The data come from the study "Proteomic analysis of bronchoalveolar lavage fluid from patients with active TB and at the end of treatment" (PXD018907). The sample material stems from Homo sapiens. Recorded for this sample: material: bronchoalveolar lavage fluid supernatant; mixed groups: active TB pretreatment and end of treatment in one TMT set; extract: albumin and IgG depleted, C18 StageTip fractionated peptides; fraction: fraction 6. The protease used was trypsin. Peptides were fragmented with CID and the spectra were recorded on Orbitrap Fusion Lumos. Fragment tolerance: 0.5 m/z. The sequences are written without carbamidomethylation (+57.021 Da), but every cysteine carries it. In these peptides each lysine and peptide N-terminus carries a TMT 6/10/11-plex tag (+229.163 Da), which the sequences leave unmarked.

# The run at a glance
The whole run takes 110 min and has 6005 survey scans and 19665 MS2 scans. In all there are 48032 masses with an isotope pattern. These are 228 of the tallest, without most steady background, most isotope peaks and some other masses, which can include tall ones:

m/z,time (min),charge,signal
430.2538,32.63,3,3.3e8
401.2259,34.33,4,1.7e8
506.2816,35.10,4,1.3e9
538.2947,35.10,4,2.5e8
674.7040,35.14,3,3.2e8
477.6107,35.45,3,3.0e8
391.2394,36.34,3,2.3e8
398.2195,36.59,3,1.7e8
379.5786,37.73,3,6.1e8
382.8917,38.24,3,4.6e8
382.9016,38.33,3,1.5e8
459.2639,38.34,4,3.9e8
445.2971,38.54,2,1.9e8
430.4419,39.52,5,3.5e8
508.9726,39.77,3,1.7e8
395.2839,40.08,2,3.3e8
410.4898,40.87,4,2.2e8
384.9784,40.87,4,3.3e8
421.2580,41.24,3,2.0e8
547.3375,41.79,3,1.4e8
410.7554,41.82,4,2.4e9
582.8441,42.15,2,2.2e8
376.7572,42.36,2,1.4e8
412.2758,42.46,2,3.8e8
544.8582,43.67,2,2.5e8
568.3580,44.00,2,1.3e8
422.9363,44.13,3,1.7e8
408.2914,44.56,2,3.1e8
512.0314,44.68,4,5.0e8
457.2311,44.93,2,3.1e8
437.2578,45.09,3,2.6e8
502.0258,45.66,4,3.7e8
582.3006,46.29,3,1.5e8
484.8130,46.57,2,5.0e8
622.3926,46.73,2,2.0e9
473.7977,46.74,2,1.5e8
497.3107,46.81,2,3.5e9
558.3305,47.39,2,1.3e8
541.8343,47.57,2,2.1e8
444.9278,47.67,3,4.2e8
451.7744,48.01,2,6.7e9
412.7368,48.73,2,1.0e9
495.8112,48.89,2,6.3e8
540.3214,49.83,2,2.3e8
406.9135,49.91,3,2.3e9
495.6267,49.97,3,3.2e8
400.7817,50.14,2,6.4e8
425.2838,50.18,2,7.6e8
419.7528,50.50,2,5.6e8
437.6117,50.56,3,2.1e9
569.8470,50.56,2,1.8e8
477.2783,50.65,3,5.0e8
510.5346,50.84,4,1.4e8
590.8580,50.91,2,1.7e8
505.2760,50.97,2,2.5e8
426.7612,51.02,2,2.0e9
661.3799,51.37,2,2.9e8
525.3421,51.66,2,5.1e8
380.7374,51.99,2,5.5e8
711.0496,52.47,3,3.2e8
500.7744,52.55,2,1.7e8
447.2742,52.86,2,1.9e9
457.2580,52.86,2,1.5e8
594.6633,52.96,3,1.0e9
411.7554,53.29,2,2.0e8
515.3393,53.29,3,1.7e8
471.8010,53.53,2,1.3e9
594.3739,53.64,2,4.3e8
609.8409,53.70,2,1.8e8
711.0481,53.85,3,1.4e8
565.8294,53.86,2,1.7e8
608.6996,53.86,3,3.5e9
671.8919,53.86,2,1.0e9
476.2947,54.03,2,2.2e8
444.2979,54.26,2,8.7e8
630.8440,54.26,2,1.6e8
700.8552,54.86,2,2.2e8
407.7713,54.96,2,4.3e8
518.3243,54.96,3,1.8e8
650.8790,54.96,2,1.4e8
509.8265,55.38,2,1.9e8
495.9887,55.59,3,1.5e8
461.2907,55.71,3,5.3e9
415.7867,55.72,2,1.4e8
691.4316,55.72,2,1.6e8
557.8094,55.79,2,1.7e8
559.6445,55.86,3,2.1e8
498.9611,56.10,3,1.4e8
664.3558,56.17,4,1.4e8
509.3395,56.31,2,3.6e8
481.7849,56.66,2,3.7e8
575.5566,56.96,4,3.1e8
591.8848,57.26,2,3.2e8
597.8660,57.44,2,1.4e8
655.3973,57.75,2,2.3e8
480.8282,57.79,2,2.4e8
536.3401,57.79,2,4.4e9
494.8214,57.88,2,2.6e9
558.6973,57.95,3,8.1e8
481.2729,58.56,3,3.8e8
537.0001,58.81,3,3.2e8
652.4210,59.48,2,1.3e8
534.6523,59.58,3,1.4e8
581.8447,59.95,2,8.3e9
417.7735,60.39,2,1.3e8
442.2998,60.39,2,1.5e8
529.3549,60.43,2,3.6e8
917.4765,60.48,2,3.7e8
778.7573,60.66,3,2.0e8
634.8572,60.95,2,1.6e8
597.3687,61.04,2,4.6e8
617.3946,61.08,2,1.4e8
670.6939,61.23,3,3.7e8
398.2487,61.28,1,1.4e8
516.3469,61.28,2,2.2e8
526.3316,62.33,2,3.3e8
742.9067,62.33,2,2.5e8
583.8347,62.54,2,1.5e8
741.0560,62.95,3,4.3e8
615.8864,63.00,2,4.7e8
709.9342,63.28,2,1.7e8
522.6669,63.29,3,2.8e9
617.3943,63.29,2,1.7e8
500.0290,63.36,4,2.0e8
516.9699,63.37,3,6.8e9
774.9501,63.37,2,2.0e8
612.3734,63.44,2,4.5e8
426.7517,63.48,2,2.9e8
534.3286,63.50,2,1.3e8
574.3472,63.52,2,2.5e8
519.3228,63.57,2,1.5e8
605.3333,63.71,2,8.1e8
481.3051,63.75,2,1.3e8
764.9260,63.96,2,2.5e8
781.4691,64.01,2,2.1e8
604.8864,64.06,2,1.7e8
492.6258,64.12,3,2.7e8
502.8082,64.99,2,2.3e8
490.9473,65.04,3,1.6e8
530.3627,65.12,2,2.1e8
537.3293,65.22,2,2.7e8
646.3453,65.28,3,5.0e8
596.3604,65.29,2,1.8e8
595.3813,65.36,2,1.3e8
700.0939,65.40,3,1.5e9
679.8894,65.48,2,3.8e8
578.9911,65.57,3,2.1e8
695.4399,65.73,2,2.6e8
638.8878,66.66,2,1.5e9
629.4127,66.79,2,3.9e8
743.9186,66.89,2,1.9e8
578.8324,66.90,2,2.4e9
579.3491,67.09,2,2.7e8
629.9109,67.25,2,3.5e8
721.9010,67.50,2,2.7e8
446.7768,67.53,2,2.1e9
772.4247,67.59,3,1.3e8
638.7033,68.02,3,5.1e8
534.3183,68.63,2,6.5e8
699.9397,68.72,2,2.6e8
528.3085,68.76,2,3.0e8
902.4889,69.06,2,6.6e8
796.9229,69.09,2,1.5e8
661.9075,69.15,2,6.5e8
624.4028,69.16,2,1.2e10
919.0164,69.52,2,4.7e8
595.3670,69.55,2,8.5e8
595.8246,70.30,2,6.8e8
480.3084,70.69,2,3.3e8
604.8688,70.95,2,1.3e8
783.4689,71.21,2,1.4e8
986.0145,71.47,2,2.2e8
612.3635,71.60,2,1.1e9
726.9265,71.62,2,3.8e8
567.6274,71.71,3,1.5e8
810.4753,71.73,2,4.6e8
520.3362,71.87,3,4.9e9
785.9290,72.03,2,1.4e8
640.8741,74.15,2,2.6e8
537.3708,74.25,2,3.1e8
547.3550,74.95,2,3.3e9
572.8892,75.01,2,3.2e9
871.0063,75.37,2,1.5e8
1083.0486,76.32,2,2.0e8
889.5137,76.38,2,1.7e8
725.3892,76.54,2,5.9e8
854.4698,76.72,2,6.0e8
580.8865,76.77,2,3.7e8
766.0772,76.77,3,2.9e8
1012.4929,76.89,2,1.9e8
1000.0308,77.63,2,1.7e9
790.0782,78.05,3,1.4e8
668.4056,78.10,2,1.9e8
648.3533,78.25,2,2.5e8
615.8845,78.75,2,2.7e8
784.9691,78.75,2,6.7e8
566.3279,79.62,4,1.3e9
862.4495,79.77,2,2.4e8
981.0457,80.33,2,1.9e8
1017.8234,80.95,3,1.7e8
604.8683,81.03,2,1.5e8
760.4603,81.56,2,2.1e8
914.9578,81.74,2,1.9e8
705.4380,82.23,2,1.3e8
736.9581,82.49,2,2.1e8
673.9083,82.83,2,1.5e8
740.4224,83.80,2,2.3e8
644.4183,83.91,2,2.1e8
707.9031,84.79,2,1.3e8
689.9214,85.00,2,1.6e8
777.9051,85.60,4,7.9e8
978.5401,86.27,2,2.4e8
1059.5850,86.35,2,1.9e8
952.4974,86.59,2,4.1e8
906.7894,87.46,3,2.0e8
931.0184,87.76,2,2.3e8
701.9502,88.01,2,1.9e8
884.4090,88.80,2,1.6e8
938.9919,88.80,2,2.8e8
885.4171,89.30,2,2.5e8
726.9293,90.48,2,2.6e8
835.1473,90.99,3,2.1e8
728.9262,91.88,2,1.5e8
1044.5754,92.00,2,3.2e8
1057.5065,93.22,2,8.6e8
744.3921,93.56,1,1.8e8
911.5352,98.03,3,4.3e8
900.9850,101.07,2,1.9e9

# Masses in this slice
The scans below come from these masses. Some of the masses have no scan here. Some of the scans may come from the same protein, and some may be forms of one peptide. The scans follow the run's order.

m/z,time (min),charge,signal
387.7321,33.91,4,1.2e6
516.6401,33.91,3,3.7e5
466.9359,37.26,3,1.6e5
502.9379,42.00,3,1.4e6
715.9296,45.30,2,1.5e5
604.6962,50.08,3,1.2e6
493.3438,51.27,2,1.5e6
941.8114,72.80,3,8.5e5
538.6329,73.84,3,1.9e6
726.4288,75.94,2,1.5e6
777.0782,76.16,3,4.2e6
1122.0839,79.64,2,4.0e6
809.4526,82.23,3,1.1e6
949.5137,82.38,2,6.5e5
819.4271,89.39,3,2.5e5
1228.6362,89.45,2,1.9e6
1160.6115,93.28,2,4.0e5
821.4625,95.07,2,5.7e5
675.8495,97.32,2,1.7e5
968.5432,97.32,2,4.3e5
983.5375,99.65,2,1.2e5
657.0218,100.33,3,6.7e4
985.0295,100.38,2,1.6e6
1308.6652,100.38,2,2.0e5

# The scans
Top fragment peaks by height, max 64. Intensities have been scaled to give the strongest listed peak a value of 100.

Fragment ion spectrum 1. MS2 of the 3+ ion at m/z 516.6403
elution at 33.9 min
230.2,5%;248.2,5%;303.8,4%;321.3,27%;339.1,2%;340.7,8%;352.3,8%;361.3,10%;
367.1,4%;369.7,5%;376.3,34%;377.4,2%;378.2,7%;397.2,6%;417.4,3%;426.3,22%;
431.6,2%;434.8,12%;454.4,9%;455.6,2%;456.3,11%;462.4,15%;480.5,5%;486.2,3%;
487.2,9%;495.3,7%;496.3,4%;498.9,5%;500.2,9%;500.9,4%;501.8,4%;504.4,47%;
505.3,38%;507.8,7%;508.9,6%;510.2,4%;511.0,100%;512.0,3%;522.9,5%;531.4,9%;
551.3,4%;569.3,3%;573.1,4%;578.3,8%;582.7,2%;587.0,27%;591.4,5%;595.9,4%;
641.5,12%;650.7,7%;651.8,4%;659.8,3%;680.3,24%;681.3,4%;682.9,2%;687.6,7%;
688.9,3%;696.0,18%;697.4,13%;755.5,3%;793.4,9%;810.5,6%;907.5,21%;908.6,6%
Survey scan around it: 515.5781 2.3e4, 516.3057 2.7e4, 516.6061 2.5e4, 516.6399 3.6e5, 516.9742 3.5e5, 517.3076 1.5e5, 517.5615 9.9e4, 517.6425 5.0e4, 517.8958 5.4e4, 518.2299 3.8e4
Interpreted peaks: y(1) at 376.3, y(2) at 504.4, y(3) at 641.5, y(3)++ at 321.3, y(4) at 755.5, y(4)++ at 378.2, y(5)++ at 434.8, y(8)++ at 591.4, b(1) at 367.1, b(3) at 551.3, b(4) at 680.3, b(4)++ at 340.7, b(5) at 793.4, b(5)++ at 397.2, b(6) at 907.5, b(6)++ at 454.4, b(7)++ at 522.9, b(8)++ at 587.0, y(2)-NH3 at 487.2, b(2)-H2O at 462.4, b(8)-NH3++ or b(8)-H2O++ at 578.3, precursor-H2O+++ at 511.0, y(1) iso1 at 377.4, b(4) iso1 at 681.3, b(6) iso1 at 908.6
Peptide call: HLAELNHQK - 99%

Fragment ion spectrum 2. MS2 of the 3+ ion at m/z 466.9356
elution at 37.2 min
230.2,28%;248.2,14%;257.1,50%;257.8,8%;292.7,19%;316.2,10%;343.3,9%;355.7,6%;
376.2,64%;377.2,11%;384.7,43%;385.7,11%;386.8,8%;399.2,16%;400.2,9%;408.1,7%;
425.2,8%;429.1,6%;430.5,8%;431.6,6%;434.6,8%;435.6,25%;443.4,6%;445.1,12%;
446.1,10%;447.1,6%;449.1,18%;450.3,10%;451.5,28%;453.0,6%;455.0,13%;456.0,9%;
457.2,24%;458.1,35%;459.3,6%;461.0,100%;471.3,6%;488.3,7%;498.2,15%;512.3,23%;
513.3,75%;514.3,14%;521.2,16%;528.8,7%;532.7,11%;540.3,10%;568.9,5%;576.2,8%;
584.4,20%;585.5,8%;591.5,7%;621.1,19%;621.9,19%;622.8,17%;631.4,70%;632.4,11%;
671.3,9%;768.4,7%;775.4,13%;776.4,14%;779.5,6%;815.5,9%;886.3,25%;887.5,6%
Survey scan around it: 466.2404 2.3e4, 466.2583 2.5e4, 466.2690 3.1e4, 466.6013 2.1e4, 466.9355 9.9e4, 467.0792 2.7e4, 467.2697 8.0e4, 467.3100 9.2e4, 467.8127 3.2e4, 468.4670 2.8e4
Interpreted peaks: y(1) at 376.2, y(2) at 513.3, y(3) at 584.4, y(4) at 671.3, y(5) at 768.4, y(5)++ at 384.7, y(8)++ at 528.8, b(1) at 343.3, b(3) at 471.3, b(4) at 631.4, b(4)++ at 316.2, b(6) at 815.5, b(6)++ at 408.1, b(7) at 886.3, b(8)++ at 512.3, b(5)-H2O++ at 355.7, a(3) at 443.4, y(5)+++ or y(2)++ at 257.1, precursor-H2O+++ at 461.0, y(1) iso1 at 377.2, y(2) iso1 at 514.3, y(3) iso1 at 585.5, b(4) iso1 at 632.4, b(7) iso1 at 887.5
Peptide call: IGACPSAHK - 99%

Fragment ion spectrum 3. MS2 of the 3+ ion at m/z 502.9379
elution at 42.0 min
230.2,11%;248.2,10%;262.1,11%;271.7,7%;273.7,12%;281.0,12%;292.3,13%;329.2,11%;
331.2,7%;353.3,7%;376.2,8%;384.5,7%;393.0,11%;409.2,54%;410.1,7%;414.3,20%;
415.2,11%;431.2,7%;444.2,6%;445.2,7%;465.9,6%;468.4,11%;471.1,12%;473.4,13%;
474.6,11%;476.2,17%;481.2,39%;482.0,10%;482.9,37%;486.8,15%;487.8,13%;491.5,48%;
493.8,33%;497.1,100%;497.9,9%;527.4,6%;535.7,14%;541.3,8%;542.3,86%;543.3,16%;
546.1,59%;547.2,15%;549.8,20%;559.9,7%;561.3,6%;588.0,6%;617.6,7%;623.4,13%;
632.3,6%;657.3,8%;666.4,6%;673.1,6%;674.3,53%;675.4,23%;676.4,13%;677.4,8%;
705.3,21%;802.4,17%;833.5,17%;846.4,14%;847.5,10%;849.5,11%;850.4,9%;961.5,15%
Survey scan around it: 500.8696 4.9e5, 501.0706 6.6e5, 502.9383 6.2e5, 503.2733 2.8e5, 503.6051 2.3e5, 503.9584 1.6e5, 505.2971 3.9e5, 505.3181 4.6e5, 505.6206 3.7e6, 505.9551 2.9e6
Interpreted peaks: y(2) at 262.1, y(3) at 409.2, y(4) at 546.1, y(4)++ at 273.7, y(5) at 674.3, y(6) at 802.4, b(2) at 414.3, b(3) at 542.3, b(4) at 705.3, b(5) at 833.5, b(6) at 961.5, b(6)++ at 481.2, b(7)++ at 549.8, b(8)++ at 623.4, y(5)-NH3 at 657.3, precursor-H2O+++ at 497.1, y(3) iso1 at 410.1, b(3) iso1 at 543.3, y(5) iso1 at 675.4
Peptide call: AIQYQQHFSR - 99%

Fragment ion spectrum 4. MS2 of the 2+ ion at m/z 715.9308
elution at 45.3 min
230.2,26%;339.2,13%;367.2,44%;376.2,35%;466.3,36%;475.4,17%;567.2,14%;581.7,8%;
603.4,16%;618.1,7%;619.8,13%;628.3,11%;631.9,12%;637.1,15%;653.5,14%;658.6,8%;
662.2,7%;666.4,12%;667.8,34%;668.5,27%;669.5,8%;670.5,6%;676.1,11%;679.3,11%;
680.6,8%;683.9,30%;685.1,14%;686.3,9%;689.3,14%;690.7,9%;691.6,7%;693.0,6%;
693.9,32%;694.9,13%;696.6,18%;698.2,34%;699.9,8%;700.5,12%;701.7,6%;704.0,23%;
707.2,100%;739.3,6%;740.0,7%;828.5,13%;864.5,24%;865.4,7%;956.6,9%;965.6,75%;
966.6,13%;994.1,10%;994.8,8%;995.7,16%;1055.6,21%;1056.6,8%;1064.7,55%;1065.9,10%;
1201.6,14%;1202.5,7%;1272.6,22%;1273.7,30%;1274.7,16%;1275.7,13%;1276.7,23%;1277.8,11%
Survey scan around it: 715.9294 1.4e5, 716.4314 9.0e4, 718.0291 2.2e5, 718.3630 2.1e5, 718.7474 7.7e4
Interpreted peaks: y(1) at 376.2, y(2) at 475.4, y(3) at 603.4, y(5) at 864.5, y(6) at 965.6, y(7) at 1064.7, b(1) at 367.2, b(2) at 466.3, b(3) at 567.2, b(5) at 828.5, b(6) at 956.6, b(7) at 1055.6, a(1) at 339.2, precursor-H2O++ at 707.2, y(5) iso1 at 865.4, y(6) iso1 at 966.6, b(7) iso1 at 1056.6, y(7) iso1 at 1065.9
Peptide call: HVTFNQVK - 98%

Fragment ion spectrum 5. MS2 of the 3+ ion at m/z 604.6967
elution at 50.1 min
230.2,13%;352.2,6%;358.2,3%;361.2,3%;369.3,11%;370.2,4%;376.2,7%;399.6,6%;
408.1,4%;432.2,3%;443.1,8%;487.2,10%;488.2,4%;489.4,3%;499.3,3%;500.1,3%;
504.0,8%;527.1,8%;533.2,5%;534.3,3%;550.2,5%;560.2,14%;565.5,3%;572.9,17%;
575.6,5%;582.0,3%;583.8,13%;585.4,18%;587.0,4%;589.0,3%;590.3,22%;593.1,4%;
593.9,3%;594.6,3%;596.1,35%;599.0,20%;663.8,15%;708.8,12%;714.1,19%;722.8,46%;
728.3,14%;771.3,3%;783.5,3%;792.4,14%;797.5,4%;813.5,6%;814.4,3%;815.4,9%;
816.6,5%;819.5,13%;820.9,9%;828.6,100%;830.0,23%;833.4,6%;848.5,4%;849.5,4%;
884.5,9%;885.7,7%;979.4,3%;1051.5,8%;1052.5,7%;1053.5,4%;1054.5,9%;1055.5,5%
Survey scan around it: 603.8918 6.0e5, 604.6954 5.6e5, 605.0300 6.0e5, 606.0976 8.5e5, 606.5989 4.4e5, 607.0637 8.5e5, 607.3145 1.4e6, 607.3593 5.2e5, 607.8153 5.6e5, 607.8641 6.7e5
Interpreted peaks: y(3) at 369.3, y(5) at 813.5, y(6) at 884.5, y(7)++ at 499.3, y(10)++ at 663.8, y(11)++ at 728.3, b(1) at 358.2, b(2) at 487.2, b(5) at 815.4, b(9)++ at 722.8, b(11)++ at 819.5, y(3)-NH3 at 352.2, b(5)-H2O at 797.5, precursor-H2O+++ at 599.0, y(3) iso1 at 370.2, b(2) iso1 at 488.2, y(5) iso1 at 814.4
Peptide call: QELNTIASKPPR - 99%

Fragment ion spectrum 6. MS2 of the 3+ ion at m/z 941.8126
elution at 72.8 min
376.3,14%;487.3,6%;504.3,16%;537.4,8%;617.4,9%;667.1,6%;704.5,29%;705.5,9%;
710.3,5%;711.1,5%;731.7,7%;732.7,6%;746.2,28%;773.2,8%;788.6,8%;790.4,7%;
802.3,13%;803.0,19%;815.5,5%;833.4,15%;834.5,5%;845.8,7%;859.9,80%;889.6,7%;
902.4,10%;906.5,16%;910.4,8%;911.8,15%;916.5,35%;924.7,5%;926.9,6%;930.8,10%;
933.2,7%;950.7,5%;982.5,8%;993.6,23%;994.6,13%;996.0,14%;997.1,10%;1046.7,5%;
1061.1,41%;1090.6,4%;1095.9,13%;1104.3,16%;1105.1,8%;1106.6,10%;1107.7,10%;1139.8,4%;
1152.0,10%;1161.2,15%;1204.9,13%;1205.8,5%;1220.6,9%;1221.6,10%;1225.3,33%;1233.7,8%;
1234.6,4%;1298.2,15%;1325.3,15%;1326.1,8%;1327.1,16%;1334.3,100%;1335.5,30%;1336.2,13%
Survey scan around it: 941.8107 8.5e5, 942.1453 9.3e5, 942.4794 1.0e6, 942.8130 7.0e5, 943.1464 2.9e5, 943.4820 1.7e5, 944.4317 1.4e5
Interpreted peaks: y(1) at 376.3, y(2) at 504.3, y(3) at 617.4, y(4) at 704.5, y(5) at 833.4, y(6) at 993.6, y(7) at 1106.6, y(8) at 1220.6, y(19)++ at 1204.9, b(5) at 790.4, b(8)++ at 537.4, b(11)++ at 710.3, b(13)++ at 802.3, b(14)++ at 859.9, b(16)++ at 996.0, b(18)++ at 1104.3, y(2)-NH3 at 487.3, y(5)-H2O at 815.5, b(12)++ or y(11)++ at 746.2, y(17)++ or b(18)-NH3++ at 1095.9, b(19)-NH3++ or b(19)-H2O++ at 1152.0, y(4) iso1 at 705.5, y(5) iso1 at 834.5, y(6) iso1 at 994.6
Peptide call: GEMSRPGEVCSALNLCESLQK - 99%

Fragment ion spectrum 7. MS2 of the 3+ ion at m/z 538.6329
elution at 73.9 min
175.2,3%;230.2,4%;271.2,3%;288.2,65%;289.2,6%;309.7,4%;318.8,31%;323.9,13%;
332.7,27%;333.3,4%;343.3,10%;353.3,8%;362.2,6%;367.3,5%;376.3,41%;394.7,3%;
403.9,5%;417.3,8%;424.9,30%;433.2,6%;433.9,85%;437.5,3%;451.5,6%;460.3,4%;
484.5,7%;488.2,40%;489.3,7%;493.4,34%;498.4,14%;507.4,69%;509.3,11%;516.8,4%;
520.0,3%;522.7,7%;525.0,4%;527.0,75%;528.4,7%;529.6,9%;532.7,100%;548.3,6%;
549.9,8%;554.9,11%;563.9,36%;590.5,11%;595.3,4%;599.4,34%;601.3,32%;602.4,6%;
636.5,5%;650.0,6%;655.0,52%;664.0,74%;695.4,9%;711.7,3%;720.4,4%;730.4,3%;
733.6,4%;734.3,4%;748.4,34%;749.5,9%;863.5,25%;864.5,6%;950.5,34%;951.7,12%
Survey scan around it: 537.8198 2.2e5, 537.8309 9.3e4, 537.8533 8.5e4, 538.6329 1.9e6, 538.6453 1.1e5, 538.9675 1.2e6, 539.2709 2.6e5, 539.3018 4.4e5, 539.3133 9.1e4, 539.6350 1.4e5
Interpreted peaks: y(1) at 175.2, y(2) at 288.2, y(3) at 417.3, y(4) at 488.2, y(5) at 601.3, y(6) at 748.4, y(7) at 863.5, y(8) at 950.5, b(1) at 343.3, b(4)++ at 332.7, b(5)++ at 376.3, b(6)++ at 433.9, b(7)++ at 507.4, b(8)++ at 563.9, b(9)++ at 599.4, b(10)++ at 664.0, b(11)++ at 720.4, y(2)-NH3 at 271.2, y(6)-H2O at 730.4, b(3)-H2O at 509.3, b(4)-H2O++ at 323.9, b(7)-H2O++ at 498.4, b(8)-H2O++ at 554.9, b(9)-H2O++ at 590.5, b(10)-H2O++ at 655.0, y(11)+++ or b(6)-H2O++ at 424.9, precursor-H2O+++ at 532.7, y(4) iso1 at 489.3, y(5) iso1 at 602.4, y(6) iso1 at 749.5, y(7) iso1 at 864.5, y(8) iso1 at 951.7
Peptide call: LPSHSDFLAELR - 99%

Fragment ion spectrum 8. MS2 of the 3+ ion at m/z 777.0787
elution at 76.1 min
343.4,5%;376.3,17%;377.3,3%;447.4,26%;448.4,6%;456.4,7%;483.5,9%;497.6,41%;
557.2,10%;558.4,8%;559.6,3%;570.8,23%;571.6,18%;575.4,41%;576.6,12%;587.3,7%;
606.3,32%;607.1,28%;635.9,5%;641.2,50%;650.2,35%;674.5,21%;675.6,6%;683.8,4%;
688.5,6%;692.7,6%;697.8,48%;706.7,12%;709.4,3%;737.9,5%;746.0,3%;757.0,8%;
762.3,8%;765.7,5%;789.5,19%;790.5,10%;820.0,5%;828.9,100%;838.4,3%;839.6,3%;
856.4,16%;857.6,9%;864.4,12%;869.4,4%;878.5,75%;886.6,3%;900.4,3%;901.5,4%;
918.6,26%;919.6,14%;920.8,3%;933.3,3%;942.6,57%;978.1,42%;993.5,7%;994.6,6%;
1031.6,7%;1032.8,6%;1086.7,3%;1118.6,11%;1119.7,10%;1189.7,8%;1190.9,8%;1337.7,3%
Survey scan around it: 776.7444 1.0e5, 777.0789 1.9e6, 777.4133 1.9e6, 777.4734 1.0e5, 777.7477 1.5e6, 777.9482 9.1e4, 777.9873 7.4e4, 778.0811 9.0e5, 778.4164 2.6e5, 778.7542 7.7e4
Interpreted peaks: y(1) at 376.3, y(2) at 447.4, y(3) at 575.4, y(4) at 674.5, y(5) at 789.5, y(6) at 918.6, y(7) at 1031.6, y(8) at 1118.6, y(9) at 1189.7, b(4) at 709.4, b(5) at 856.4, b(6) at 993.5, b(6)++ at 497.6, b(7)++ at 570.8, b(8)++ at 606.3, b(9)++ at 650.2, b(10)++ at 706.7, b(12)++ at 828.9, y(6)-H2O at 900.4, y(6)-NH3 at 901.5, b(5)-H2O at 838.4, y(1) iso1 at 377.3, y(2) iso1 at 448.4, y(3) iso1 at 576.6, y(4) iso1 at 675.6, y(5) iso1 at 790.5, y(6) iso1 at 919.6, y(8) iso1 at 1119.7
Peptide call: QYTSFHFASLEDVQAK - 99%

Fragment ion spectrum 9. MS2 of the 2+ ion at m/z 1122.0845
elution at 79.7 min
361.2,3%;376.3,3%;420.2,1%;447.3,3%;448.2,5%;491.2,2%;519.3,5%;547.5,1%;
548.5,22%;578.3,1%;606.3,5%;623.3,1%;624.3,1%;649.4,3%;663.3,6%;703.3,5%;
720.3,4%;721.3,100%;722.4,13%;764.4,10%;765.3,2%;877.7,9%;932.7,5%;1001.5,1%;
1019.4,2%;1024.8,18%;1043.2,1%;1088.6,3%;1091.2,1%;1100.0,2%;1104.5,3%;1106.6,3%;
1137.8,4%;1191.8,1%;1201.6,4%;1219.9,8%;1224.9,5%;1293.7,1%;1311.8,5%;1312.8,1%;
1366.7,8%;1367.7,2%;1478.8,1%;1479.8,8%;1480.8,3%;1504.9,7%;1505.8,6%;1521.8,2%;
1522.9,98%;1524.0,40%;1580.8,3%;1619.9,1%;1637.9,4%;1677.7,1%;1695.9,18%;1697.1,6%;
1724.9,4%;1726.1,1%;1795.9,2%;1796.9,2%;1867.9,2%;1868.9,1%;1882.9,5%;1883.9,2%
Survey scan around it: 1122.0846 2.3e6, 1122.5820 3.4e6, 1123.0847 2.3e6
Interpreted peaks: y(1) at 376.3, y(2) at 447.3, y(3) at 548.5, y(4) at 663.3, y(5) at 764.4, y(6) at 877.7, y(7) at 1024.8, y(8) at 1137.8, y(9) at 1224.9, y(10) at 1311.8, y(12) at 1522.9, y(13) at 1637.9, y(14) at 1724.9, y(16) at 1882.9, b(1) at 361.2, b(2) at 448.2, b(3) at 519.3, b(4) at 606.3, b(5) at 721.3, b(7) at 932.7, b(8) at 1019.4, b(9) at 1106.6, b(10) at 1219.9, b(11) at 1366.7, b(12) at 1479.8, b(13) at 1580.8, b(14) at 1695.9, b(16) at 1867.9, y(12)-H2O at 1504.9, b(5)-H2O at 703.3, b(8)-H2O at 1001.5, b(9)-H2O at 1088.6, b(10)-H2O at 1201.6, b(5) iso1 at 722.4, y(5) iso1 at 765.3, y(10) iso1 at 1312.8, b(11) iso1 at 1367.7, b(12) iso1 at 1480.8, y(12) iso1 at 1524.0, b(16) iso1 at 1868.9, y(16) iso1 at 1883.9
Peptide call: MSASDPNSSIFLTDTAK - 99%

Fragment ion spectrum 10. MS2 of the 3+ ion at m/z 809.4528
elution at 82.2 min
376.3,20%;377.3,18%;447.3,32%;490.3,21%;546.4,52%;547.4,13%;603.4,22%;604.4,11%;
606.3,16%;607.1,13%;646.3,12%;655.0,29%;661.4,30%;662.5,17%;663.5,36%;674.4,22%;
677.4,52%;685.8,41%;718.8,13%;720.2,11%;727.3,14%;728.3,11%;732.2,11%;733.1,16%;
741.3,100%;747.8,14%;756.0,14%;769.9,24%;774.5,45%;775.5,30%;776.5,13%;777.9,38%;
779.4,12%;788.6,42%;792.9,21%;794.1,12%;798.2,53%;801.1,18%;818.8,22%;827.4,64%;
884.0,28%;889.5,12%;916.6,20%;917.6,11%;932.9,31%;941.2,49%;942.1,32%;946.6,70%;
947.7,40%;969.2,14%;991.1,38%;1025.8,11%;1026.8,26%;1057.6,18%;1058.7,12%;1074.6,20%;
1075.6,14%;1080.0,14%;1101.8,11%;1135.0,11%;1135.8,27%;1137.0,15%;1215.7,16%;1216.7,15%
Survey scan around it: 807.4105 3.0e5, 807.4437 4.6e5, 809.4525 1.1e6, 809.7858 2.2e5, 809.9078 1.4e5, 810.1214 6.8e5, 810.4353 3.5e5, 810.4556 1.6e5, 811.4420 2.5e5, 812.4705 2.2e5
Interpreted peaks: y(1) at 376.3, y(2) at 447.3, y(3) at 546.4, y(4) at 661.4, y(5) at 774.5, y(6) at 889.5, y(7) at 946.6, y(8) at 1074.6, y(9)++ at 606.3, y(10)++ at 663.5, y(11)++ at 727.3, y(12)++ at 756.0, y(16)++ at 969.2, b(2) at 490.3, b(3) at 603.4, b(4) at 674.4, b(6) at 916.6, b(8) at 1101.8, b(9) at 1215.7, b(11)++ at 741.3, b(13)++ at 827.4, b(15)++ at 941.2, y(8)-NH3 at 1057.6, y(17)++ or b(17)++ at 1025.8, y(3) iso1 at 547.4, b(3) iso1 at 604.4, y(4) iso1 at 662.5, b(6) iso1 at 917.6, y(7) iso1 at 947.7, y(8)-NH3 iso1 at 1058.7, y(8) iso1 at 1075.6, b(9) iso1 at 1216.7
Peptide call: FIIAEIGQNHQGDLDVAK - 99%

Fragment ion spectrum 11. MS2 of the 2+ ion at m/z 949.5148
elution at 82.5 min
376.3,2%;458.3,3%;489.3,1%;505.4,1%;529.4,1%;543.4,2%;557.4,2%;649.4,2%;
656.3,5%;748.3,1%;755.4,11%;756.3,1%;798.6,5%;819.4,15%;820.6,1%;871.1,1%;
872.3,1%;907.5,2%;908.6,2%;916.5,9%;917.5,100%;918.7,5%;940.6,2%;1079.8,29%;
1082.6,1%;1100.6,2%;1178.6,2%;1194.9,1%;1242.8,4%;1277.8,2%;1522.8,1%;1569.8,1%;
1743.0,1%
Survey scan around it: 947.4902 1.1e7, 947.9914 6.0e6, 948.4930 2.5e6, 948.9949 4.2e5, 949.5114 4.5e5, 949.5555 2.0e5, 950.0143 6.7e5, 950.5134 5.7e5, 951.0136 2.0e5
Interpreted peaks: y(1) at 376.3, y(2) at 489.3, y(3) at 649.4, y(7) at 1079.8, b(2) at 458.3, b(3) at 557.4, b(5) at 819.4, b(6) at 916.5, b(11) at 1522.8, a(3) at 529.4, b(5) iso1 at 820.6
Peptide call: VEVM(ox)DPSFVCLK - 99%

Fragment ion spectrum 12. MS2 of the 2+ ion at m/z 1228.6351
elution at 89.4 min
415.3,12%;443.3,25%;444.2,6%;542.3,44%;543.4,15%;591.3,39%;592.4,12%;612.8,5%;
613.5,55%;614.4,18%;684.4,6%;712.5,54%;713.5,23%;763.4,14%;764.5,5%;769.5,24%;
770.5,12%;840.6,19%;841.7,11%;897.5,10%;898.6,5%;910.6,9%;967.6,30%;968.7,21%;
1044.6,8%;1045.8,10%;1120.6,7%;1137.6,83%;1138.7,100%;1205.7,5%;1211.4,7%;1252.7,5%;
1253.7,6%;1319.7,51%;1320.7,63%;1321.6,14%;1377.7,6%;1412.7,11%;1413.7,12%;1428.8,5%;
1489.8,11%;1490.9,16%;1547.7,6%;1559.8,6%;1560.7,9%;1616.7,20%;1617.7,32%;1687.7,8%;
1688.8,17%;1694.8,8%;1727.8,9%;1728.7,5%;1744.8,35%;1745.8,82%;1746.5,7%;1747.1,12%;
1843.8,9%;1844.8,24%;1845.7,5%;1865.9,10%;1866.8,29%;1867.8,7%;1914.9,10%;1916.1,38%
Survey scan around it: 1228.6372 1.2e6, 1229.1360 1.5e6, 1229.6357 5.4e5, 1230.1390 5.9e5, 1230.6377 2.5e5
Interpreted peaks: y(3) at 591.3, y(5) at 763.4, y(6) at 910.6, y(7) at 967.6, y(9) at 1137.6, y(10) at 1252.7, y(11) at 1412.7, y(12) at 1559.8, y(13) at 1616.7, y(14) at 1687.7, y(15) at 1744.8, y(16) at 1843.8, y(17) at 1914.9, b(2) at 443.3, b(3) at 542.3, b(4) at 613.5, b(5) at 712.5, b(6) at 769.5, b(7) at 840.6, b(8) at 897.5, b(9) at 1044.6, b(11) at 1319.7, b(13) at 1489.8, b(17) at 1865.9, y(9)-NH3 at 1120.6, y(15)-NH3 at 1727.8, a(2) at 415.3, a(5) at 684.4, b(2) iso1 at 444.2, b(3) iso1 at 543.4, y(3) iso1 at 592.4, b(4) iso1 at 614.4, b(5) iso1 at 713.5, y(5) iso1 at 764.5, b(6) iso1 at 770.5, b(7) iso1 at 841.7, b(8) iso1 at 898.6, y(7) iso1 at 968.7, y(15)-NH3 iso1 at 1728.7
Peptide call: NVVAVGAGFCDGLGFGDNTK - 99%

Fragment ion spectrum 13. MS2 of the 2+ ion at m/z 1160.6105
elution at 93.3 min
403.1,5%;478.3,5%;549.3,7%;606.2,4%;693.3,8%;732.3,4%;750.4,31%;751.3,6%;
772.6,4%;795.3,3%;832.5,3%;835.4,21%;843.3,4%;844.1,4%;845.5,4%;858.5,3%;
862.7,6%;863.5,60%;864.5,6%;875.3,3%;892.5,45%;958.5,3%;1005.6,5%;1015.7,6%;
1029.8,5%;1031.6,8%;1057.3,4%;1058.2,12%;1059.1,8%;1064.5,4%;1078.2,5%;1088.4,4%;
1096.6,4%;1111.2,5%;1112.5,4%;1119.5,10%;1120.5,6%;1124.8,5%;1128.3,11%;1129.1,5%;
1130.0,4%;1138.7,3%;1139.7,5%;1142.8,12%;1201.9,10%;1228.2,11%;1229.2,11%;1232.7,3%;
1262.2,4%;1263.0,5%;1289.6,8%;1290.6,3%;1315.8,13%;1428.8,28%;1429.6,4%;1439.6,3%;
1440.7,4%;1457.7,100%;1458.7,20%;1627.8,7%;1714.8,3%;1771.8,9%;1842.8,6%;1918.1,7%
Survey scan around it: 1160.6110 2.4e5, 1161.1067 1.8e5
Interpreted peaks: y(3) at 403.1, y(6) at 795.3, y(7) at 892.5, y(8) at 1005.6, y(9) at 1119.5, y(10) at 1232.7, y(11) at 1289.6, y(13) at 1457.7, y(15) at 1627.8, y(16) at 1714.8, y(17) at 1771.8, y(18) at 1842.8, b(2) at 478.3, b(3) at 549.3, b(4) at 606.2, b(5) at 693.3, b(6) at 750.4, b(7) at 863.5, b(9) at 1031.6, b(10) at 1088.4, b(11) at 1201.9, b(12) at 1315.8, b(13) at 1428.8, b(17) at 1918.1, y(7)-NH3 at 875.3, y(13)-NH3 at 1440.7, b(6)-H2O at 732.3, b(7)-H2O at 845.5, a(7) at 835.4, b(6) iso1 at 751.3, b(7) iso1 at 864.5, y(9) iso1 at 1120.5, y(11) iso1 at 1290.6, b(13) iso1 at 1429.6, y(13) iso1 at 1458.7
Peptide call: TFAGSGIPAGINIPNYDDLR - 99%

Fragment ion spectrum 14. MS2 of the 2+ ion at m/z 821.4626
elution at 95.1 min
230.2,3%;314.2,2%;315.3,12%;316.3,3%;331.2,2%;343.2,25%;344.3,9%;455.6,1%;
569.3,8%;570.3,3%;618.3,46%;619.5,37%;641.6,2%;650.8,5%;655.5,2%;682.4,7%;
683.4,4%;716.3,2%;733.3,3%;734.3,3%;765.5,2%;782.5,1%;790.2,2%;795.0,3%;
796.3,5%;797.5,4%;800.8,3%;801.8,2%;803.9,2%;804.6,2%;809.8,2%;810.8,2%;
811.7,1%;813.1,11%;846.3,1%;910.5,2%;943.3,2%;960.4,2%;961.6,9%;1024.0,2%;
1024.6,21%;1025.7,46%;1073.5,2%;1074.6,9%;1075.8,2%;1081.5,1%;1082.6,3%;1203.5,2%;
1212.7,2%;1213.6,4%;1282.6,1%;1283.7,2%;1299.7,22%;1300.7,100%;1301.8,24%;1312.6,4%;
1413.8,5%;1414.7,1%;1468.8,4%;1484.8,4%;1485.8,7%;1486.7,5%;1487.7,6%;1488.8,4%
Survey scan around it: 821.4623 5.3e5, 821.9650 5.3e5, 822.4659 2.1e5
Interpreted peaks: y(3) at 331.2, y(6) at 618.3, y(7) at 733.3, y(9) at 960.4, y(10) at 1073.5, y(12) at 1299.7, b(1) at 343.2, b(3) at 569.3, b(4) at 682.4, b(7) at 1024.6, b(9) at 1212.7, a(1) at 315.3, b(3) iso1 at 570.3
Peptide call: LPEINLDGMVGVR - 99%

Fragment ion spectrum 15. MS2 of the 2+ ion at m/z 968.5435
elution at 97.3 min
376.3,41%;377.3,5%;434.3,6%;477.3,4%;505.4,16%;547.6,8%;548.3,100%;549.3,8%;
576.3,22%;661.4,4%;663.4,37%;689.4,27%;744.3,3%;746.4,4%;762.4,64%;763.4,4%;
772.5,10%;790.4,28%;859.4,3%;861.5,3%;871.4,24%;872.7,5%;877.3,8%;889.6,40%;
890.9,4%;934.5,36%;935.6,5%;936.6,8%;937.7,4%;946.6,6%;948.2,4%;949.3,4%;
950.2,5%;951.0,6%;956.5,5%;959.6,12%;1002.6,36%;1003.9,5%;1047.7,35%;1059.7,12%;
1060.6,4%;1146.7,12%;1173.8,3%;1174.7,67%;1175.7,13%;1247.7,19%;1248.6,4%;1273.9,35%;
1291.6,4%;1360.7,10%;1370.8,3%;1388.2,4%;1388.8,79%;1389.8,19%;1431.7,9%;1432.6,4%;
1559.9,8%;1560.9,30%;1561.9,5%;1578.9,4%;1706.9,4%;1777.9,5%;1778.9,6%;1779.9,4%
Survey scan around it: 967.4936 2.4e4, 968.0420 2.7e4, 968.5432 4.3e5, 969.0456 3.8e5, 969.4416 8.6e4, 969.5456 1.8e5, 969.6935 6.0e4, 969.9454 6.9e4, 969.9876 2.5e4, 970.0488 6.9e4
Interpreted peaks: y(1) at 376.3, y(3) at 548.3, y(4) at 663.4, y(5) at 762.4, y(6) at 877.3, y(7) at 934.5, y(8) at 1047.7, y(9) at 1146.7, y(10) at 1247.7, y(11) at 1360.7, y(12) at 1431.7, y(14) at 1559.9, b(1) at 377.3, b(2) at 434.3, b(3) at 505.4, b(4) at 576.3, b(5) at 689.4, b(6) at 790.4, b(7) at 889.6, b(8) at 1002.6, b(9) at 1059.7, b(10) at 1174.7, b(11) at 1273.9, b(12) at 1388.8, b(14) at 1560.9, y(6)-H2O at 859.4, b(6)-H2O at 772.5, b(7)-H2O at 871.4, b(12)-H2O at 1370.8, a(3) at 477.3, a(5) at 661.4, a(7) at 861.5, precursor-H2O++ at 959.6, y(3) iso1 at 549.3, y(5) iso1 at 763.4, y(7) iso1 at 935.6, b(9) iso1 at 1060.6, b(10) iso1 at 1175.7, y(10) iso1 at 1248.6, b(12) iso1 at 1389.8, y(12) iso1 at 1432.6, b(14) iso1 at 1561.9
Peptide call: FGAALTVLGDVN(deam)GDK - 99%

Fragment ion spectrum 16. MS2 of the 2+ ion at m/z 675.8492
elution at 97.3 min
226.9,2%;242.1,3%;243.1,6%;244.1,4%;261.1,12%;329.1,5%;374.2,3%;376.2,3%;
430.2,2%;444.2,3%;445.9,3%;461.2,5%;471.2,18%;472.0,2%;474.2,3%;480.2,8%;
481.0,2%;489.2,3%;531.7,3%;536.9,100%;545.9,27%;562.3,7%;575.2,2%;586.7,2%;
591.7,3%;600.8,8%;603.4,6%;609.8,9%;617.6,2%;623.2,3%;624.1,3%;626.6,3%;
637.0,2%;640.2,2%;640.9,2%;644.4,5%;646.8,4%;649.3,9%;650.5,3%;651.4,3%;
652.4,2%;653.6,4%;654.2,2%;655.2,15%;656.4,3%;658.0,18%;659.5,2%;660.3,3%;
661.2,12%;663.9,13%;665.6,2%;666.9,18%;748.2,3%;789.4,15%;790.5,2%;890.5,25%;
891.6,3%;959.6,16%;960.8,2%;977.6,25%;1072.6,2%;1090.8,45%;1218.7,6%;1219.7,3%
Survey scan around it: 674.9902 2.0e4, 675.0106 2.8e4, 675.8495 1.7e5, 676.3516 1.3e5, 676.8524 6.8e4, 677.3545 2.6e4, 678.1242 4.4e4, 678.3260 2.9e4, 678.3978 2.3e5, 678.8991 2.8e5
Interpreted peaks: y(2) at 261.1, y(3) at 374.2, y(4) at 461.2, y(5) at 562.3, b(2) at 474.2, b(3) at 603.4, b(4) at 789.4, b(5) at 890.5, b(6) at 977.6, b(7) at 1090.8, b(8) at 1218.7, y(2)-H2O at 243.1, y(4)-NH3 at 444.2, b(6)-H2O at 959.6, b(7)-H2O at 1072.6, precursor-H2O++ at 666.9, b(4) iso1 at 790.5, b(5) iso1 at 891.6, b(6)-H2O iso1 at 960.8, b(8) iso1 at 1219.7
Peptide call: LMEWTSLQN - 99%

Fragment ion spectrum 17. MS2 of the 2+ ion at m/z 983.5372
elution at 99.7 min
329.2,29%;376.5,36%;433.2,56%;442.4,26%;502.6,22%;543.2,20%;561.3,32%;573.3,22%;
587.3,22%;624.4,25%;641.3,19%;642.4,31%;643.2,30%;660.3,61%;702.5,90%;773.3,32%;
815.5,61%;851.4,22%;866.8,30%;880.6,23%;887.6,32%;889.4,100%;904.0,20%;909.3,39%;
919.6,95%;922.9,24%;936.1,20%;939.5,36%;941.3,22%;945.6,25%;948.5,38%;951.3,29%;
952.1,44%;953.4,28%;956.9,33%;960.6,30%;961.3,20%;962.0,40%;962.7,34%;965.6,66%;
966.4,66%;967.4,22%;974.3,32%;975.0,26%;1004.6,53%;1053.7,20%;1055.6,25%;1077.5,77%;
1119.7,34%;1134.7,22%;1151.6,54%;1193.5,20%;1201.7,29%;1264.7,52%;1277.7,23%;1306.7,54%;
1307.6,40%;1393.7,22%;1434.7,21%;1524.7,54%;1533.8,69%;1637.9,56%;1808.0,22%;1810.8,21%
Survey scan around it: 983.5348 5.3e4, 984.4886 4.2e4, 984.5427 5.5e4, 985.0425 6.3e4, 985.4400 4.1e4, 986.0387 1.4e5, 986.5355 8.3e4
Interpreted peaks: y(1) at 376.5, y(2) at 433.2, y(4) at 660.3, y(6) at 889.4, y(7) at 1004.6, y(8) at 1151.6, y(9) at 1264.7, y(10) at 1393.7, y(11) at 1524.7, y(12) at 1637.9, b(1) at 329.2, b(2) at 442.4, b(3) at 573.3, b(4) at 702.5, b(5) at 815.5, b(6) at 962.7, b(7) at 1077.5, b(9) at 1306.7, b(10) at 1434.7, b(11) at 1533.8, y(4)-H2O at 642.4, precursor-H2O++ at 974.3, b(9) iso1 at 1307.6
Peptide call: VIMELFDNDQVGK - 99%

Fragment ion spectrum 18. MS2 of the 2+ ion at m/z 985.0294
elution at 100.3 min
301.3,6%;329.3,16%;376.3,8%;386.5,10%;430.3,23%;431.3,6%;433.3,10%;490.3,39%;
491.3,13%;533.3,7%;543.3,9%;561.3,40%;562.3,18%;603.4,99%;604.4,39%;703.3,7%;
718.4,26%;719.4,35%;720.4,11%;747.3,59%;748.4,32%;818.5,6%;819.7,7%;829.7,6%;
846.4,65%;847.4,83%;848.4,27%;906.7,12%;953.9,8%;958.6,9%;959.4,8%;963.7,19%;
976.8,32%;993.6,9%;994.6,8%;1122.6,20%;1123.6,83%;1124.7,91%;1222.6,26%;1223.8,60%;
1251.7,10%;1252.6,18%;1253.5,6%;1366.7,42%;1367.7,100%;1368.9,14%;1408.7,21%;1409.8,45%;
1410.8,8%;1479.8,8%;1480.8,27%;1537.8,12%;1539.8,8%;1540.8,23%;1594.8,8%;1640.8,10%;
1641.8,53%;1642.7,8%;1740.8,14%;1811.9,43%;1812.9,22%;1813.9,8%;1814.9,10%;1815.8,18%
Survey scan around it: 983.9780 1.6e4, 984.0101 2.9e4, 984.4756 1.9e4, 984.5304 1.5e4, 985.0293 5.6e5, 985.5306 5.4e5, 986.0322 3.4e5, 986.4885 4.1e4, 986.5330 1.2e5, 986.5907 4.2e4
Interpreted peaks: y(1) at 376.3, y(2) at 433.3, y(3) at 490.3, y(4) at 603.4, y(5) at 718.4, y(6) at 847.4, y(8) at 1123.6, y(9) at 1222.6, y(10) at 1408.7, y(11) at 1539.8, y(12) at 1640.8, b(1) at 329.3, b(2) at 430.3, b(3) at 561.3, b(4) at 747.3, b(5) at 846.4, b(6) at 993.6, b(7) at 1122.6, b(8) at 1251.7, b(9) at 1366.7, b(10) at 1479.8, y(7)-H2O at 958.6, b(3)-H2O at 543.3, a(1) at 301.3, a(3) at 533.3, a(4) at 719.4, a(5) at 818.5, b(2) iso1 at 431.3, y(3) iso1 at 491.3, y(4) iso1 at 604.4, b(4) iso1 at 748.4, y(6) iso1 at 848.4
Peptide call: VTMWVFEEDIGGK - 99%

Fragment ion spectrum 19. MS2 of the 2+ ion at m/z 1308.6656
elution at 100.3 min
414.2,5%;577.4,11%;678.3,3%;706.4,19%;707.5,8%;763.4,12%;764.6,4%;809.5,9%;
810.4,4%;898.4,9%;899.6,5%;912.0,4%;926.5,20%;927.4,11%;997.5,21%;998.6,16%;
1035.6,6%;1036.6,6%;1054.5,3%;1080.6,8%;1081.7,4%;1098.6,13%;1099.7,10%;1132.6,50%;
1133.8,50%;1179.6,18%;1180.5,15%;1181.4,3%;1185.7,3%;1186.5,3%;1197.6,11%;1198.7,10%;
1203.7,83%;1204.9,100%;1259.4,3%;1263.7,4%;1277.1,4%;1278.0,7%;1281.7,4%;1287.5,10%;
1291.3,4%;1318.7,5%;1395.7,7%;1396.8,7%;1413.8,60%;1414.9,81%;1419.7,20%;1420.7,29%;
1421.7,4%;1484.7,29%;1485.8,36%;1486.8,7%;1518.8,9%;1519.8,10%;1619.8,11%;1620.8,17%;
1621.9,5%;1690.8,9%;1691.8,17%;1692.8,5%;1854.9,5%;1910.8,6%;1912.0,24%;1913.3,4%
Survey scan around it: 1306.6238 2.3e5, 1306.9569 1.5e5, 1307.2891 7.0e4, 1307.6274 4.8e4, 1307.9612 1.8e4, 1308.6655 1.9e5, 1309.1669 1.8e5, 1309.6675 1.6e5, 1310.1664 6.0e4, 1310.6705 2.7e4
Interpreted peaks: y(6) at 809.5, y(8) at 1035.6, y(9) at 1132.6, y(10) at 1203.7, y(11) at 1318.7, y(12) at 1419.7, y(13) at 1518.8, y(14) at 1619.8, y(15) at 1690.8, y(17) at 1910.8, b(2) at 414.2, b(3) at 577.4, b(4) at 706.4, b(5) at 763.4, b(6) at 926.5, b(7) at 997.5, b(8) at 1098.6, b(9) at 1197.6, b(11) at 1413.8, b(12) at 1484.7, y(10)-H2O at 1185.7, b(8)-H2O at 1080.6, b(9)-H2O at 1179.6, b(10)-NH3 at 1281.7, b(11)-H2O at 1395.7, a(4) at 678.3, a(6) at 898.4, b(4) iso1 at 707.5, b(5) iso1 at 764.6, b(6) iso1 at 927.4, b(7) iso1 at 998.6, b(8)-H2O iso1 at 1081.7, b(8) iso1 at 1099.7, b(9)-H2O iso1 at 1180.5, y(10)-H2O iso1 at 1186.5, b(9) iso1 at 1198.7, b(11)-H2O iso1 at 1396.8, y(13) iso1 at 1519.8
Peptide call: ALYEGYATVTDAPPECFLTLR - 99%

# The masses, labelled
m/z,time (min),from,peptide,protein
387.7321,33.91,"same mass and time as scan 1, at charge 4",HLAELNHQK,PSAP
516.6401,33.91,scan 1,HLAELNHQK,PSAP
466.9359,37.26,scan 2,IGACPSAHK,PSAP
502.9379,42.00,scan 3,AIQYQQHFSR,C16orf89
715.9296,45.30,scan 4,HVTFNQVK,WARS1
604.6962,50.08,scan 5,QELNTIASKPPR,ITGAM
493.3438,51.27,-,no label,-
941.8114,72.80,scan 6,GEMSRPGEVCSALNLCESLQK,PSAP
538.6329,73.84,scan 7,LPSHSDFLAELR,ITGAM
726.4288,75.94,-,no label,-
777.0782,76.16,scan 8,QYTSFHFASLEDVQAK,SERPINB3
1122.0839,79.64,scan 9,MSASDPNSSIFLTDTAK,WARS1
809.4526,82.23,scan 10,FIIAEIGQNHQGDLDVAK,NANS
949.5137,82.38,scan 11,VEVM(ox)DPSFVCLK,PSAP
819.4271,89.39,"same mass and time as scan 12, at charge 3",NVVAVGAGFCDGLGFGDNTK,GPD1
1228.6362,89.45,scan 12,NVVAVGAGFCDGLGFGDNTK,GPD1
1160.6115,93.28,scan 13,TFAGSGIPAGINIPNYDDLR,DPP3
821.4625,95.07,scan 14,LPEINLDGMVGVR,C16orf89
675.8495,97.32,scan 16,LMEWTSLQN,SERPINB3 (or a close relative)
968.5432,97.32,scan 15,FGAALTVLGDVN(deam)GDK,ITGAM (or a close relative)
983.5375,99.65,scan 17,VIMELFDNDQVGK,MYOF
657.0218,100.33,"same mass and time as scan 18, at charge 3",VTMWVFEEDIGGK,GPD1
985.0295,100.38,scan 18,VTMWVFEEDIGGK,GPD1
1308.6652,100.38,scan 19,ALYEGYATVTDAPPECFLTLR,DPP3

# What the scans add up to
- Scans 1, 2, 6 and 11: 4 peptides of Prosaposin (PSAP, P07602). These scans cover residues 123-152 and 467-487 of its 524 residues.
- Scans 3 and 14: 2 peptides of UPF0764 protein C16orf89 (C16orf89, Q6UX73). These scans cover residues 54-66 and 299-308 of its 402 residues.
- Scans 4 and 9: 2 peptides of Tryptophan--tRNA ligase, cytoplasmic (WARS1, P23381). These scans cover residues 257-264 and 350-366 of its 471 residues.
- Scans 5, 7 and 15: 3 peptides of Integrin alpha-M (ITGAM, P11215). These scans cover residues 298-309, 520-534 and 1004-1015 of its 1152 residues. 1 of the peptides could also come from a close relative.
- Scans 8 and 16: 2 peptides of Serpin B3 (SERPINB3, P29508). These scans cover residues 215-230 and 266-274 of its 390 residues. 1 of the peptides could also come from a close relative.
- Scans 12 and 18: 2 peptides of Glycerol-3-phosphate dehydrogenase [NAD(+)], cytoplasmic (GPD1, P21695). These scans cover residues 36-48 and 205-224 of its 349 residues.
- Scans 13 and 19: 2 peptides of Dipeptidyl peptidase 3 (DPP3, Q9NY33). These scans cover residues 380-399 and 639-659 of its 737 residues.